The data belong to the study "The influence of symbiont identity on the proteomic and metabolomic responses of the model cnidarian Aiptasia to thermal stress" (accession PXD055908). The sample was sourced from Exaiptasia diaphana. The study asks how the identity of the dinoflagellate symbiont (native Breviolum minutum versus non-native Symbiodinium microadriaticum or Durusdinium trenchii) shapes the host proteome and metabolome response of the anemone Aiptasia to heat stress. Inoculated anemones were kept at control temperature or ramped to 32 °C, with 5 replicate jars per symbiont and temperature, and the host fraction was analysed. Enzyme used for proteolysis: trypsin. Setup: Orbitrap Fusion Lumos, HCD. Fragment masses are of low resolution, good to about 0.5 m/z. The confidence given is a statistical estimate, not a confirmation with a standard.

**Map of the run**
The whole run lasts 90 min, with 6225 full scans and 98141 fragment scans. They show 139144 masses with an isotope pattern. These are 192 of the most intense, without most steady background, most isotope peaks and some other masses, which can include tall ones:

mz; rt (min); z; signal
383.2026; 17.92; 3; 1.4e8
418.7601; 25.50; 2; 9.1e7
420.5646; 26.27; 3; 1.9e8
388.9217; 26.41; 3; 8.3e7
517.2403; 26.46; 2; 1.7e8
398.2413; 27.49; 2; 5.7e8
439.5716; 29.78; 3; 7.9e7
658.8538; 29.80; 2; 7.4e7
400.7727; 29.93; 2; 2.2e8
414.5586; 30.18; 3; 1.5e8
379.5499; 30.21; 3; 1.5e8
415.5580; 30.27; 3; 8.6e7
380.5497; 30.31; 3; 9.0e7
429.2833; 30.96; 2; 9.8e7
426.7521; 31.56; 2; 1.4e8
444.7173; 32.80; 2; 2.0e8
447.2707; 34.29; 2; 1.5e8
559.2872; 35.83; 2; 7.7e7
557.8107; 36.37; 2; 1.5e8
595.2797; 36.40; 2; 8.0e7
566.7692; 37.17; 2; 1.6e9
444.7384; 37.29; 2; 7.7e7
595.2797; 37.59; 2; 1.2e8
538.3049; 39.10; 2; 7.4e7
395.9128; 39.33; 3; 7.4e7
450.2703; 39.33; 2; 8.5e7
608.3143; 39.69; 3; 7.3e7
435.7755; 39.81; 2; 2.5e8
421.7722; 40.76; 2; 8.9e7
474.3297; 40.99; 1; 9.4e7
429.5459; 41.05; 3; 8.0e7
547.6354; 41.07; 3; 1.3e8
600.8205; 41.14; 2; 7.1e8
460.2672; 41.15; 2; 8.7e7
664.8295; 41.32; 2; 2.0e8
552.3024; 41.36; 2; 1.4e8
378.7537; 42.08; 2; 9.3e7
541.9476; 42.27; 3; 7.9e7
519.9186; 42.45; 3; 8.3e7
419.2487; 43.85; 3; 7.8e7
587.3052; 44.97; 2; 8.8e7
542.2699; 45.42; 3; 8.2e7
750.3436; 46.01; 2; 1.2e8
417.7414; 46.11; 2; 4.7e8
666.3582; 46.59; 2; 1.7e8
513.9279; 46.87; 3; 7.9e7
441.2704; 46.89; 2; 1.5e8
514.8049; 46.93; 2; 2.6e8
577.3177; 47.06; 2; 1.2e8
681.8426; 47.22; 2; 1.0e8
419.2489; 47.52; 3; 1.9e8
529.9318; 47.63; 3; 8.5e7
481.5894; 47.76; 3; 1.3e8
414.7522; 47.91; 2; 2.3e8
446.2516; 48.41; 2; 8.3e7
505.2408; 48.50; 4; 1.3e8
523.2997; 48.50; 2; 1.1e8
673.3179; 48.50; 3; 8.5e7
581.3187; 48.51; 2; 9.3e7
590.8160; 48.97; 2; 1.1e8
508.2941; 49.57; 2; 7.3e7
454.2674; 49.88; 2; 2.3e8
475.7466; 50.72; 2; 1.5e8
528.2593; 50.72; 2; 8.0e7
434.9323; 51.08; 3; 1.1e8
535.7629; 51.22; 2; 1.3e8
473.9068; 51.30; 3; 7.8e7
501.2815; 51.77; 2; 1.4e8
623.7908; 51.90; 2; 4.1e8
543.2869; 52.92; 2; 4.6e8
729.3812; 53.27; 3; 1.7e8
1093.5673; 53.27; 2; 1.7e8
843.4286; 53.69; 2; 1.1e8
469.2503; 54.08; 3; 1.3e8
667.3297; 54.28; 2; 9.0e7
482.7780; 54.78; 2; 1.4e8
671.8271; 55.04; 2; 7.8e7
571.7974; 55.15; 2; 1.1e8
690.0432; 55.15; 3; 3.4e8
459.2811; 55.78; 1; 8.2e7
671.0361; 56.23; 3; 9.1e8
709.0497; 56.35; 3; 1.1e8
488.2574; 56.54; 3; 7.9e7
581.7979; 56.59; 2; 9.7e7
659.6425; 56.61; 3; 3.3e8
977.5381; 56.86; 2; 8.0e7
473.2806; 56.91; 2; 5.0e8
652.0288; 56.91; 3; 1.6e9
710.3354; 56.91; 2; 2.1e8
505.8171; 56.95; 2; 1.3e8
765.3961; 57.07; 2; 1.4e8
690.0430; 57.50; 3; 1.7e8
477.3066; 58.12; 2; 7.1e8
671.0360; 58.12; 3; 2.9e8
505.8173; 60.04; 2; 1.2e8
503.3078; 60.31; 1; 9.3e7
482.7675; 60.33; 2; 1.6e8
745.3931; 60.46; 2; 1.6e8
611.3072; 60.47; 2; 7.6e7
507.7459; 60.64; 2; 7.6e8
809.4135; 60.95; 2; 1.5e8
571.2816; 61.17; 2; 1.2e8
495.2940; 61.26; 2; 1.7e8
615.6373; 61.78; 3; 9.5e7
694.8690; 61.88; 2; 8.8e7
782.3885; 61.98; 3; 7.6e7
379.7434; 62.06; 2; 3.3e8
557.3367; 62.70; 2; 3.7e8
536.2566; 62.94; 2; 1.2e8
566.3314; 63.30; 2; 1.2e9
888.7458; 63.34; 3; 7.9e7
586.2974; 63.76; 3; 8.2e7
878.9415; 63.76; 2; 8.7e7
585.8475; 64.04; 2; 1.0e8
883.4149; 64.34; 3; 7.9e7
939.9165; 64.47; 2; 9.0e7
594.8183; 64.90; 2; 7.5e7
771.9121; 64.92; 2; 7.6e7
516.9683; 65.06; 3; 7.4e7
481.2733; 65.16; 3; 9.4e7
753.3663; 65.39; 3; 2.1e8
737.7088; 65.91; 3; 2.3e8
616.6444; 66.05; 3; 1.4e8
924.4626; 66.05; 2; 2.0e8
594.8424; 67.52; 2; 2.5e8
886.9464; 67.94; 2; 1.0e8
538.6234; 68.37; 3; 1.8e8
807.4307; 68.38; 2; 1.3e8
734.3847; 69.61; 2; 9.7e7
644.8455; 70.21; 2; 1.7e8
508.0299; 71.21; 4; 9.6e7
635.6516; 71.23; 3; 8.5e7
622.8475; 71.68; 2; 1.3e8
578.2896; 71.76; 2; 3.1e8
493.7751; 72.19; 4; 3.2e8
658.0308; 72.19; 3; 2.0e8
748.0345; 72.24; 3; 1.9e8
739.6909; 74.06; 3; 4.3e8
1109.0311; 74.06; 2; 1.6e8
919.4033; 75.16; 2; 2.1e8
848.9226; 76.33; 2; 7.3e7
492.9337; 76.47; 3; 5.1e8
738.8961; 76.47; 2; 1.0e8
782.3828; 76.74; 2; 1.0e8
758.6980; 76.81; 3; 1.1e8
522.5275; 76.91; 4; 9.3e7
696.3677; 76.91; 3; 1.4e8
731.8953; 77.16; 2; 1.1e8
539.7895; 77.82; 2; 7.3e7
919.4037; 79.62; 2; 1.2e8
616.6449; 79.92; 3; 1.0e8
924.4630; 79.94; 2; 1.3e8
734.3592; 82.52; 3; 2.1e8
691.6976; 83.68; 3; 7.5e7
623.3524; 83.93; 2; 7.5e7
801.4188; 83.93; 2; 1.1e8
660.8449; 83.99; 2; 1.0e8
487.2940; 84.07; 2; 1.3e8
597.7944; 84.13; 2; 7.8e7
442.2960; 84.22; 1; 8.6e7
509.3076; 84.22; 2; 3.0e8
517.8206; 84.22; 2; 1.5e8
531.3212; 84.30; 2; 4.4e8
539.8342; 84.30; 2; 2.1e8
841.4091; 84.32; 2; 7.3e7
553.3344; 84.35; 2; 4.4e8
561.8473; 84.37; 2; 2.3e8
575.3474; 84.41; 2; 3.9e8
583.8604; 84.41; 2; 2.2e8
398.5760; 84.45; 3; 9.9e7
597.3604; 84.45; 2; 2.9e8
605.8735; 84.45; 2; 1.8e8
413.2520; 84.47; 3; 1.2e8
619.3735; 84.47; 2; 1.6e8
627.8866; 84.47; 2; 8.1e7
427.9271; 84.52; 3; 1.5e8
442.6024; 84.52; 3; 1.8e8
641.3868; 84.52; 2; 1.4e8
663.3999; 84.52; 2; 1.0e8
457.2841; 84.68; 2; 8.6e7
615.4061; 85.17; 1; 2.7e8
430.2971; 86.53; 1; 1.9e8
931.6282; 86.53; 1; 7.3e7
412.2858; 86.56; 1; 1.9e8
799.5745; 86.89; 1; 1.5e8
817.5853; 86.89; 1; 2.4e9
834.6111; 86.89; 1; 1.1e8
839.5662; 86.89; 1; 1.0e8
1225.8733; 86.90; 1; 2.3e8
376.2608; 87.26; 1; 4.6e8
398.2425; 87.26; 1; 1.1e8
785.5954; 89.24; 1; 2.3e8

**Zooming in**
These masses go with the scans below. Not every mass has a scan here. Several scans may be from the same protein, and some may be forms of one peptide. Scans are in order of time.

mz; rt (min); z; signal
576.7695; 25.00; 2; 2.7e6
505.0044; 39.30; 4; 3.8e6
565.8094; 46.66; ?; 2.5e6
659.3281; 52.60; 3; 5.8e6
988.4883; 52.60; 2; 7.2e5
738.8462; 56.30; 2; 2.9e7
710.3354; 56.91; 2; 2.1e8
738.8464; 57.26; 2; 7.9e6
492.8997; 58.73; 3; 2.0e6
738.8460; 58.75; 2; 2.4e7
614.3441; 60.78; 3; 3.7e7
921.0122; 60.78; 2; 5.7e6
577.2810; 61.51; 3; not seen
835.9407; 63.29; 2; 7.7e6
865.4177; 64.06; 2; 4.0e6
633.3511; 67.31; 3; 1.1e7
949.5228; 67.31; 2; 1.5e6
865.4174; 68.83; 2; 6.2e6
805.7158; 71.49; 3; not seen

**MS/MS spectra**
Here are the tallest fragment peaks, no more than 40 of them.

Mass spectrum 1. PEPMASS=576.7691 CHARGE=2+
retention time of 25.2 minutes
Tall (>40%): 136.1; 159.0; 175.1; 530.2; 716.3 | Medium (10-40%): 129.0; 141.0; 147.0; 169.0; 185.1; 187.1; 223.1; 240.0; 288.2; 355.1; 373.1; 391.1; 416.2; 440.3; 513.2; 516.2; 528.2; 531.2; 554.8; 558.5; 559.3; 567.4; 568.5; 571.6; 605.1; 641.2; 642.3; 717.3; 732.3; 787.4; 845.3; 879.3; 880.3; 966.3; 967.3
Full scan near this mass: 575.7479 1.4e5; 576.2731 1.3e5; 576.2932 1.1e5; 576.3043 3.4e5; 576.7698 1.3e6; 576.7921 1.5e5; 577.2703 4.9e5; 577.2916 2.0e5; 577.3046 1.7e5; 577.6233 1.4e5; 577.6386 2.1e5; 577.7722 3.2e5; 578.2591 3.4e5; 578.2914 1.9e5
First choice: EGSYE[Carbamidomethyl]NQIR [fairly high]
Annotated peaks: 175.1 y1, 288.2 y2, 416.2 y3, 530.2 y4, 716.3 y5, 879.3 y6, 440.3 y6(2+), 966.3 y7, 187.1 b2, 513.2 y4-NH3, 169.0 b2-H2O, 605.1 b5-H2O, 159.0 a2, 567.4 precursor-H2O(2+), 136.1 immonium Y, 531.2 y4 iso1, 717.3 y5 iso1, 880.3 y6 iso1

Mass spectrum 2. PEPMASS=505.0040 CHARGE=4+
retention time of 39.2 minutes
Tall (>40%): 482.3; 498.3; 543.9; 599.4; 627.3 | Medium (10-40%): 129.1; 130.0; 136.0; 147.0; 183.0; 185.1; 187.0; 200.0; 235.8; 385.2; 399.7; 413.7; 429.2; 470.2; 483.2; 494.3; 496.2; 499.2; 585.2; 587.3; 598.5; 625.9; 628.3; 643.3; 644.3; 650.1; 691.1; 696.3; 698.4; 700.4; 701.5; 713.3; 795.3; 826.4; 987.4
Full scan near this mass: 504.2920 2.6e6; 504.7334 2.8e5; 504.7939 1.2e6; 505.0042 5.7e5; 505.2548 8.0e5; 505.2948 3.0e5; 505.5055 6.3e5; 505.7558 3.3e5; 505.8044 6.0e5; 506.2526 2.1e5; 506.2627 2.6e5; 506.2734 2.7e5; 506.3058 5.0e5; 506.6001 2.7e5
First choice: VRELEAQVD[Carbamidomethyl]AMEAELEK [low] or VRELEAQVDAMEAELE[Carbamidomethyl]K [very low] or VRELEAQVDAMEAE[Carbamidomethyl]LEK [very low] or VRELEAQVDAME[Carbamidomethyl]AELEK [very low]
Positional isomers that this scan does not fully resolve.
Annotated peaks (first sequence): 147.0 y1, 696.3 y12(2+), 385.2 b3, 498.3 b4, 627.3 b5, 698.4 b6, 826.4 b7, 413.7 b7(2+), 585.2 b10(2+), 700.4 y6-H2O, 587.3 y10-H2O(2+), 129.1 y1-H2O or b2(2+), 499.2 b4 iso1, 628.3 b5 iso1

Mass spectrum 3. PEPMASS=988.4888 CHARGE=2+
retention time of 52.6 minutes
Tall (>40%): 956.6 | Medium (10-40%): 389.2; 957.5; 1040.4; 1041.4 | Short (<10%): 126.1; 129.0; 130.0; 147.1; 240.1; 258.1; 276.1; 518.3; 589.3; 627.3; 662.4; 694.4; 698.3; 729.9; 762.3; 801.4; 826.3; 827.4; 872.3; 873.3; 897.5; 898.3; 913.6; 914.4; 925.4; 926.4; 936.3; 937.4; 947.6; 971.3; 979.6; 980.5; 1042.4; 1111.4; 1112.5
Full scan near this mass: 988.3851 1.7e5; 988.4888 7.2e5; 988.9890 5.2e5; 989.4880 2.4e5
First choice: VRELEAQVDAM[Oxidation]EAELEK [high]
Annotated peaks: 147.1 y1, 276.1 y2, 389.2 y3, 518.3 y4, 589.3 y5, 936.3 y8, 627.3 b5, 698.3 b6, 826.3 b7, 925.4 b8, 1040.4 b9, 1111.4 b10, 129.0 y1-H2O, 258.1 y2-H2O, 897.5 a8, 827.4 b7 iso1, 926.4 b8 iso1, 937.4 y8 iso1, 1041.4 b9 iso1, 1112.5 b10 iso1

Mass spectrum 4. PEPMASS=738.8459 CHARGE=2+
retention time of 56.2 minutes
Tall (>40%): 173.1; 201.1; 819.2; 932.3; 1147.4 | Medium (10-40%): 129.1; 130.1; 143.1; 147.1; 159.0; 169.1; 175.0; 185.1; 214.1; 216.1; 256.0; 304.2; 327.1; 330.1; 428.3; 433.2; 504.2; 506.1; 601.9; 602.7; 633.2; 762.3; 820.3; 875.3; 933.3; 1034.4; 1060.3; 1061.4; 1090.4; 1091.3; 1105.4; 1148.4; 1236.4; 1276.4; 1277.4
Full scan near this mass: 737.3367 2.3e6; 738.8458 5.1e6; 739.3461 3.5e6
First choice: SLESQLE[Carbamidomethyl]EAEER [medium]
Annotated peaks: 175.0 y1, 304.2 y2, 433.2 y3, 504.2 y4, 633.2 y5, 819.2 y6, 932.3 y7, 1060.3 y8, 1147.4 y9, 1276.4 y10, 201.1 b2, 330.1 b3, 173.1 a2, 820.3 y6 iso1, 933.3 y7 iso1, 1061.4 y8 iso1, 1148.4 y9 iso1, 1277.4 y10 iso1

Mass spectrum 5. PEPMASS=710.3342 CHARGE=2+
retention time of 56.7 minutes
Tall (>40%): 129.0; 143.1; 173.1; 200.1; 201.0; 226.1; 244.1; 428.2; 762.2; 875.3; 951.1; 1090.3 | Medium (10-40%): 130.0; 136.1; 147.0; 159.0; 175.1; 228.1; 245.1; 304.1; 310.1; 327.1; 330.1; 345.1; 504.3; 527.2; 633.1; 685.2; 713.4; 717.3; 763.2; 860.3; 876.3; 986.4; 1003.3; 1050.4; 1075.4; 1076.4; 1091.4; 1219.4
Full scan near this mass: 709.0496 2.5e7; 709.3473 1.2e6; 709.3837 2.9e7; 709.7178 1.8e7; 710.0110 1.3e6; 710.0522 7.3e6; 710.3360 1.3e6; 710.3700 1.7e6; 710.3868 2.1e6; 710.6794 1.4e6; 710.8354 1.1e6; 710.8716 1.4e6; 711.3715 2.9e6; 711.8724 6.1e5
First choice: SLESQLEEAEER [high]
Annotated peaks: 175.1 y1, 304.1 y2, 504.3 y4, 633.1 y5, 762.2 y6, 875.3 y7, 1003.3 y8, 1090.3 y9, 1219.4 y10, 201.0 b2, 330.1 b3, 986.4 y8-NH3, 527.2 b5-H2O, 173.1 a2, 763.2 y6 iso1, 876.3 y7 iso1, 1091.4 y9 iso1

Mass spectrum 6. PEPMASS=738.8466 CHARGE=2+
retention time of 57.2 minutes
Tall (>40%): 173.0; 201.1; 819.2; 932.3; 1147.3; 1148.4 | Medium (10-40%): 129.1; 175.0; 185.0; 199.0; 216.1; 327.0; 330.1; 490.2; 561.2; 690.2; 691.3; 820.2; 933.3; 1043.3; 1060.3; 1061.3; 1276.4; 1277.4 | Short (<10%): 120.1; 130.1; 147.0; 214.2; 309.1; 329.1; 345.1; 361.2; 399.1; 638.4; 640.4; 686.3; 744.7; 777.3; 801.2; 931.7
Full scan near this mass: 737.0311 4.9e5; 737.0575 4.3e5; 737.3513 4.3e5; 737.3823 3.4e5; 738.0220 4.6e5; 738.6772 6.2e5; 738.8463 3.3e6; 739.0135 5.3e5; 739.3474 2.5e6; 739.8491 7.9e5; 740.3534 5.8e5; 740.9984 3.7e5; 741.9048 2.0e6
Compared with scan 5, the neutral mass is about 57.02 Da heavier. Shared peaks include scan 5's b2, b3 and y1. Shifted by that mass: that scan's y2 to 361.2, y4 to 561.2, y5 to 690.2, y6 to 819.2, y7 to 932.3.
First choice: SLESQLEEAEE[Carbamidomethyl]R [medium] or SLESQLEEAE[Carbamidomethyl]ER [very low]
Positional isomers that this scan does not fully resolve.
Annotated peaks (first sequence): 175.0 y1, 361.2 y2, 490.2 y3, 561.2 y4, 690.2 y5, 819.2 y6, 932.3 y7, 1147.3 y9, 1276.4 y10, 201.1 b2, 330.1 b3, 801.2 y6-H2O, 1043.3 y8-NH3, 686.3 y11-H2O(2+), 399.1 b4-H2O, 173.0 a2, 691.3 y5 iso1, 820.2 y6 iso1, 933.3 y7 iso1, 1148.4 y9 iso1, 1277.4 y10 iso1

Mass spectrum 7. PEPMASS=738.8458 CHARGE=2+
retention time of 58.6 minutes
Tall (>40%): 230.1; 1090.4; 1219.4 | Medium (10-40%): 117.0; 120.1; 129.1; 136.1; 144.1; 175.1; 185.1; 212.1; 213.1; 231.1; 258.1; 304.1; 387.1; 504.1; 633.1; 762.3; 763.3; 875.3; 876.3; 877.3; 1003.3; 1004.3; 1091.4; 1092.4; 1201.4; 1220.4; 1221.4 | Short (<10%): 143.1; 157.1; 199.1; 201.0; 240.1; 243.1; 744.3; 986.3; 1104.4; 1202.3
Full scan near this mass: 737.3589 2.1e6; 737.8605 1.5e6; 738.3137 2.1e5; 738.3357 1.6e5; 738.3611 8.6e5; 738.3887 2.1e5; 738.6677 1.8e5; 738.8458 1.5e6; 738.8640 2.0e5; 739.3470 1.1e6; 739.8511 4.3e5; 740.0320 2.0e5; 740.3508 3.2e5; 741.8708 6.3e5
Against scan 5, this peptide measures about 57.02 Da heavier. Recurring here: that scan's y2, y4, y5, y6, y7, y8, y9 and y10. Shifted by that mass: that scan's b2 to 258.1, b3 to 387.1.
First choice: [Carbamidomethyl]-SLESQLEEAEER [low]
Annotated peaks: 175.1 y1, 304.1 y2, 504.1 y4, 633.1 y5, 762.3 y6, 875.3 y7, 1003.3 y8, 1090.4 y9, 1219.4 y10, 258.1 b2, 387.1 b3, 157.1 y1-H2O, 744.3 y6-H2O, 986.3 y8-NH3, 1201.4 y10-H2O, 240.1 b2-H2O, 117.0 a1, 230.1 a2, 763.3 y6 iso1, 876.3 y7 iso1, 1004.3 y8 iso1, 1091.4 y9 iso1, 1202.3 y10-H2O iso1, 1220.4 y10 iso1

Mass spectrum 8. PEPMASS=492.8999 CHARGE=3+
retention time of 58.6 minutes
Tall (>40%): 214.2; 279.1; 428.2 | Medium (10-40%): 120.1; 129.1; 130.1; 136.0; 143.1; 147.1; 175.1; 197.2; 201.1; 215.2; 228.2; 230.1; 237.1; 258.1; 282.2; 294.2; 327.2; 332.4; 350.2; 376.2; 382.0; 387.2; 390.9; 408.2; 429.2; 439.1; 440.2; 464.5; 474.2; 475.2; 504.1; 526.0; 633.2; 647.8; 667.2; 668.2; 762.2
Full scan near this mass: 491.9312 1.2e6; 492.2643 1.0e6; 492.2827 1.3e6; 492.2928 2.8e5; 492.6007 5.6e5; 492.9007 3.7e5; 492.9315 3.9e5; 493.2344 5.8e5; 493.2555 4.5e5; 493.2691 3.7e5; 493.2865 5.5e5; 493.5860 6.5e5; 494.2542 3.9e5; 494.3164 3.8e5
Against scan 5, the neutral mass is about 57.02 Da heavier. Recurring here: scan 5's y1, y4, y5 and y6. Moved by the same mass: scan 5's b2 to 258.1, b3 to 387.2.
First choice: [Carbamidomethyl]-SLESQLEEAEER [medium] or SLE[Carbamidomethyl]SQLEEAEER [very low]
Positional isomers that this scan does not fully resolve.
Annotated peaks (first sequence): 175.1 y1, 504.1 y4, 633.2 y5, 762.2 y6, 258.1 b2, 387.2 b3, 474.2 b4, 230.1 a2

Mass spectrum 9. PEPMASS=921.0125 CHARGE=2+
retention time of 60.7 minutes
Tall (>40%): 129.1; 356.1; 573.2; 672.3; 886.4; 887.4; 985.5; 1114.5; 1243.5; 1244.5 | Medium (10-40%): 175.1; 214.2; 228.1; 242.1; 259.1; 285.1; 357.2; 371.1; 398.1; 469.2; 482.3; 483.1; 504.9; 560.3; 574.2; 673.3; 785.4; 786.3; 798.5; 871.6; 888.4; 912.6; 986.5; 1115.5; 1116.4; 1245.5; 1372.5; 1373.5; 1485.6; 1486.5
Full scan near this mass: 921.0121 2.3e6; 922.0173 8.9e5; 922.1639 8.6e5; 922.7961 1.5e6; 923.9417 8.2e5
First choice: VKQLEEEVTLVGNNLR [high]
Annotated peaks: 175.1 y1, 573.2 y5, 672.3 y6, 785.4 y7, 886.4 y8, 985.5 y9, 1114.5 y10, 1243.5 y11, 1372.5 y12, 1485.6 y13, 871.6 y15(2+), 228.1 b2, 356.1 b3, 469.2 b4, 798.5 y14-H2O(2+), 357.2 b3 iso1, 574.2 y5 iso1, 673.3 y6 iso1, 786.3 y7 iso1, 887.4 y8 iso1, 986.5 y9 iso1, 1115.5 y10 iso1, 1244.5 y11 iso1, 1373.5 y12 iso1, 1486.5 y13 iso1

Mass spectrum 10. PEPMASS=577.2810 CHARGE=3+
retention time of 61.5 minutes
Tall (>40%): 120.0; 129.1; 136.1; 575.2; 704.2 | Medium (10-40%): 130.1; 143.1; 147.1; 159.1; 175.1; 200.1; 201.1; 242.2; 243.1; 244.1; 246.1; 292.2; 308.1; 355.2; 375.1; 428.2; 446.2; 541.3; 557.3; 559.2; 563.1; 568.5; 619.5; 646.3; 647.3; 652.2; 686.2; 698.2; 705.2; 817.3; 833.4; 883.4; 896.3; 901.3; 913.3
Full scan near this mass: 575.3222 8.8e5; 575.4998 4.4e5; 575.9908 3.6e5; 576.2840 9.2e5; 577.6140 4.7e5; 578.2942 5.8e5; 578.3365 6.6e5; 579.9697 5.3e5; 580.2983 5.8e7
First choice: LQE[Carbamidomethyl]LENELEEAEAR [low] or [Carbamidomethyl]-LQELENELEEAEAR [very low]
Positional isomers that this scan does not fully resolve.
Annotated peaks (first sequence): 175.1 y1, 246.1 y2, 375.1 y3, 446.2 y4, 575.2 y5, 704.2 y6, 817.3 y7, 242.2 b2, 428.2 b3, 541.3 b4, 913.3 b7, 557.3 y5-H2O, 686.2 y6-H2O, 652.2 b5-H2O or y11(2+), 705.2 y6 iso1

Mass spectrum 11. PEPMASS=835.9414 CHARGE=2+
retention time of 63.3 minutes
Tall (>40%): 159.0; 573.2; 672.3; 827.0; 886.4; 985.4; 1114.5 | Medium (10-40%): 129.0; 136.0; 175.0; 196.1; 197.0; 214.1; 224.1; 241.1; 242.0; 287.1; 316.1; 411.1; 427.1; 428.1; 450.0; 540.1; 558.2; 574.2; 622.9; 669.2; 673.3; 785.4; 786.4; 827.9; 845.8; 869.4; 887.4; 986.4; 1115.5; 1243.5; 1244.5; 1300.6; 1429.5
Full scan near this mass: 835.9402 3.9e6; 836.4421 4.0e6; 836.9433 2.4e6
Compared with scan 9, this peptide measures about 170.14 Da lighter. Shared peaks include scan 9's y1, y5, y6, y7, y8, y9, y10 and y11.
First choice: QLE[Carbamidomethyl]EEVTLVGNNLR [medium]
Annotated peaks: 175.0 y1, 573.2 y5, 672.3 y6, 785.4 y7, 886.4 y8, 985.4 y9, 1114.5 y10, 558.2 y10(2+), 1243.5 y11, 1429.5 y12, 242.0 b2, 428.1 b3, 224.1 b2-H2O, 411.1 b3-NH3, 540.1 b4-NH3, 669.2 b5-NH3, 214.1 a2, 869.4 y8-NH3 or b7-NH3, 827.0 precursor-H2O(2+), 574.2 y5 iso1, 673.3 y6 iso1, 786.4 y7 iso1, 887.4 y8 iso1, 986.4 y9 iso1, 1115.5 y10 iso1

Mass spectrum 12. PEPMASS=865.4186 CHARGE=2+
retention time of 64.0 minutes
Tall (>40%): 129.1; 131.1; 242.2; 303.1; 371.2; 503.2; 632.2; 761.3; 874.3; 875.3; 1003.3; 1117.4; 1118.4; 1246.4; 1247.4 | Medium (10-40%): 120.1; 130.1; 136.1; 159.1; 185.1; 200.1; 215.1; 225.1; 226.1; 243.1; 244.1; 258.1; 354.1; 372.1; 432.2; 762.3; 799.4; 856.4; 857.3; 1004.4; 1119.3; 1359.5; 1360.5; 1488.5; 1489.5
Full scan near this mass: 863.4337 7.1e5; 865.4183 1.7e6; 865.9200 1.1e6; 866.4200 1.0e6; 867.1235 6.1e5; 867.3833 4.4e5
First choice: LQELENELEEAE[Carbamidomethyl]AR [very low]
Annotated peaks: 432.2 y3, 503.2 y4, 632.2 y5, 761.3 y6, 874.3 y7, 1003.3 y8, 1117.4 y9, 1246.4 y10, 1359.5 y11, 1488.5 y12, 242.2 b2, 371.2 b3, 354.1 b3-NH3, 762.3 y6 iso1, 875.3 y7 iso1, 1004.4 y8 iso1, 1118.4 y9 iso1, 1247.4 y10 iso1, 1360.5 y11 iso1, 1489.5 y12 iso1

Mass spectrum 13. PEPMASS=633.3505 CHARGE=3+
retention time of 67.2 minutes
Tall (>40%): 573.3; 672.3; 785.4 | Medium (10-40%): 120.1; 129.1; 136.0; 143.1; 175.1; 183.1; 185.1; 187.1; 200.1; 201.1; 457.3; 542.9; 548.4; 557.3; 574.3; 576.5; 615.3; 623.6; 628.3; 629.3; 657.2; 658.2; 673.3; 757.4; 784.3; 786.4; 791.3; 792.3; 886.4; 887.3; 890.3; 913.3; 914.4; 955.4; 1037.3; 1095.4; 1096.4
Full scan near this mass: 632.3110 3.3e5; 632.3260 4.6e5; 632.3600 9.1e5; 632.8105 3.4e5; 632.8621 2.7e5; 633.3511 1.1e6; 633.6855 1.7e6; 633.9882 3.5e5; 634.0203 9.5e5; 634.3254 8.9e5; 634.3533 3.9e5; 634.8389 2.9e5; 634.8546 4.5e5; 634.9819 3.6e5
First choice: [Carbamidomethyl]-VKQLEEEVTLVGNNLR [very low] or VKQLEE[Carbamidomethyl]EVTLVGNNLR [very low] or VKQLE[Carbamidomethyl]EEVTLVGNNLR [very low]
Positional isomers that this scan does not fully resolve.
Annotated peaks (first sequence): 175.1 y1, 573.3 y5, 672.3 y6, 785.4 y7, 886.4 y8, 143.1 b2(2+), 784.3 b6, 913.3 b7, 457.3 b7(2+), 557.3 b9(2+), 548.4 b9-H2O(2+), 129.1 a1, 574.3 y5 iso1, 673.3 y6 iso1, 786.4 y7 iso1, 887.3 y8 iso1, 914.4 b7 iso1

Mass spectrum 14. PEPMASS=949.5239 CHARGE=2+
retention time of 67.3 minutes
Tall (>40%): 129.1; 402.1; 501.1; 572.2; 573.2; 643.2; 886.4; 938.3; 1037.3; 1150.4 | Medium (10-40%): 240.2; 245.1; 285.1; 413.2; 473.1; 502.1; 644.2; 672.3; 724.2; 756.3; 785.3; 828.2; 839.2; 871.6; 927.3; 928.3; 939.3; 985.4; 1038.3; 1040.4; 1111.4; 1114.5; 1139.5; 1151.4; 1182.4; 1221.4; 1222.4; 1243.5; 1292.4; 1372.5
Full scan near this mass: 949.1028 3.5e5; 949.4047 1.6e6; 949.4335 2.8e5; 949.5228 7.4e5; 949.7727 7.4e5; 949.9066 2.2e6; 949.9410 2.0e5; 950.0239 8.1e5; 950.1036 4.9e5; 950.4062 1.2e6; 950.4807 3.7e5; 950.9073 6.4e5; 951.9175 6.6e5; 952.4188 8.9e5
Relative to scan 9, this peptide measures about 57.02 Da heavier. The peaks in common include scan 9's y6, y7, y8, y9, y10, y11, y12 and y15(2+). Shifted by that mass: scan 9's b2 to 285.1, b3 to 413.2.
First choice: [Carbamidomethyl]-VKQLEEEVTLVGNNLR [fairly high]
Annotated peaks: 402.1 y3, 573.2 y5, 672.3 y6, 785.3 y7, 886.4 y8, 985.4 y9, 1114.5 y10, 1243.5 y11, 1372.5 y12, 871.6 y15(2+), 285.1 b2, 413.2 b3, 129.1 a1, 756.3 a6

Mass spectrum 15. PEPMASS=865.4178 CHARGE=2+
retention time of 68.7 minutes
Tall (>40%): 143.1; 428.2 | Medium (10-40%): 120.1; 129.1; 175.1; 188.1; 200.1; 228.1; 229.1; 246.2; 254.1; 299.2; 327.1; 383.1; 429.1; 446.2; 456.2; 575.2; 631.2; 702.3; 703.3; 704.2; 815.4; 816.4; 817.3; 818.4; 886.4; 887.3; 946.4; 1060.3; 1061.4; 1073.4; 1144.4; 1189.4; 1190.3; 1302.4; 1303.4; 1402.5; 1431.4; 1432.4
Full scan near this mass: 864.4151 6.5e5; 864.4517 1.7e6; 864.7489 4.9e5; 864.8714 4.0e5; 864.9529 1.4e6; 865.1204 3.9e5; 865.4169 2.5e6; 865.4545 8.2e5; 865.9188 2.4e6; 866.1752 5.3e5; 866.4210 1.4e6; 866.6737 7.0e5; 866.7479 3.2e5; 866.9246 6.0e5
First choice: [Carbamidomethyl]-LQELENELEEAEAR [medium]
Annotated peaks: 175.1 y1, 246.2 y2, 446.2 y4, 575.2 y5, 704.2 y6, 817.3 y7, 946.4 y8, 1060.3 y9, 1189.4 y10, 1302.4 y11, 1431.4 y12, 299.2 b2, 428.2 b3, 228.1 y2-H2O, 143.1 a1, 818.4 y7 iso1, 1061.4 y9 iso1, 1190.3 y10 iso1, 1303.4 y11 iso1, 1432.4 y12 iso1

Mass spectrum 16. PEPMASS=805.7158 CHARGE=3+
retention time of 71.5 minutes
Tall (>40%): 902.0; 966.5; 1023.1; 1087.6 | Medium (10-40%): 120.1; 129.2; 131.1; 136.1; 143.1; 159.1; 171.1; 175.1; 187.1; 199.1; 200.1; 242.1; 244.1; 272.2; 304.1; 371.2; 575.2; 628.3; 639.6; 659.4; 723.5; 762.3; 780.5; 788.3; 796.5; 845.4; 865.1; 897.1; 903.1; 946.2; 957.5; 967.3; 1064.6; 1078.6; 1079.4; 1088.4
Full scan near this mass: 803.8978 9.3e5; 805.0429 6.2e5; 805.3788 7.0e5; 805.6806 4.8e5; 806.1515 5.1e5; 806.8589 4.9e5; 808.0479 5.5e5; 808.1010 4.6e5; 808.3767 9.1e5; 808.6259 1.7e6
First choice: LQELENELEEAEARADAAEER [high]
Annotated peaks: 175.1 y1, 304.1 y2, 575.2 y5, 659.4 y12(2+), 780.5 y14(2+), 845.4 y15(2+), 902.0 y16(2+), 966.5 y17(2+), 1023.1 y18(2+), 1087.6 y19(2+), 242.1 b2, 371.2 b3, 957.5 y17-H2O(2+), 1078.6 y19-H2O(2+)

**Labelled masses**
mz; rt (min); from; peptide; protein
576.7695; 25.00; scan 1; EGSYE[Carbamidomethyl]NQIR; Tropomyosin (A0A913Y901)
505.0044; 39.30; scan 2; VRELEAQVD[Carbamidomethyl]AMEAELEK (only a guess); Tropomyosin (A0A913Y901), if the peptide is right
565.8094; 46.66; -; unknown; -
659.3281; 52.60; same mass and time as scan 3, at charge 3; VRELEAQVDAM[Oxidation]EAELEK; Tropomyosin (A0A913Y901)
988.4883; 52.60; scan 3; VRELEAQVDAM[Oxidation]EAELEK; Tropomyosin (A0A913Y901)
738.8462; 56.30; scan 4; SLESQLE[Carbamidomethyl]EAEER (uncertain); Tropomyosin (A0A913Y901), if the peptide is right
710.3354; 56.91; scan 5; SLESQLEEAEER; Tropomyosin (A0A913Y901)
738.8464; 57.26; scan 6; SLESQLEEAEE[Carbamidomethyl]R (uncertain); Tropomyosin (A0A913Y901), if the peptide is right
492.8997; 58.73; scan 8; [Carbamidomethyl]-SLESQLEEAEER (site uncertain); Tropomyosin (A0A913Y901)
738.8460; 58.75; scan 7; [Carbamidomethyl]-SLESQLEEAEER (uncertain); Tropomyosin (A0A913Y901), if the peptide is right
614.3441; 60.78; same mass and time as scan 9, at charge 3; VKQLEEEVTLVGNNLR; Tropomyosin (A0A913Y901)
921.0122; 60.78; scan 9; VKQLEEEVTLVGNNLR; Tropomyosin (A0A913Y901)
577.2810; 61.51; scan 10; LQE[Carbamidomethyl]LENELEEAEAR (only a guess); Tropomyosin (A0A913Y901), if the peptide is right
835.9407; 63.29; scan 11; QLE[Carbamidomethyl]EEVTLVGNNLR (uncertain); Tropomyosin (A0A913Y901), if the peptide is right
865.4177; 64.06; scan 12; LQELENELEEAE[Carbamidomethyl]AR (only a guess); Tropomyosin (A0A913Y901), if the peptide is right
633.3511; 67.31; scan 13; [Carbamidomethyl]-VKQLEEEVTLVGNNLR (only a guess); Tropomyosin (A0A913Y901), if the peptide is right
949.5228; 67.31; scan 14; [Carbamidomethyl]-VKQLEEEVTLVGNNLR; Tropomyosin (A0A913Y901)
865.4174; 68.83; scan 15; [Carbamidomethyl]-LQELENELEEAEAR (uncertain); Tropomyosin (A0A913Y901), if the peptide is right
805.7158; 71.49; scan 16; LQELENELEEAEARADAAEER; Tropomyosin (A0A913Y901)

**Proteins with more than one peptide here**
- Scans 1, 3, 5, 8, 9, 14 and 16: 5 peptides of Tropomyosin (A0A913Y901). These scans cover residues 127-163, 176-196 and 204-220 of its 242 residues. Scans 2, 4, 6, 7, 10, 11, 12, 13 and 15 may belong here too.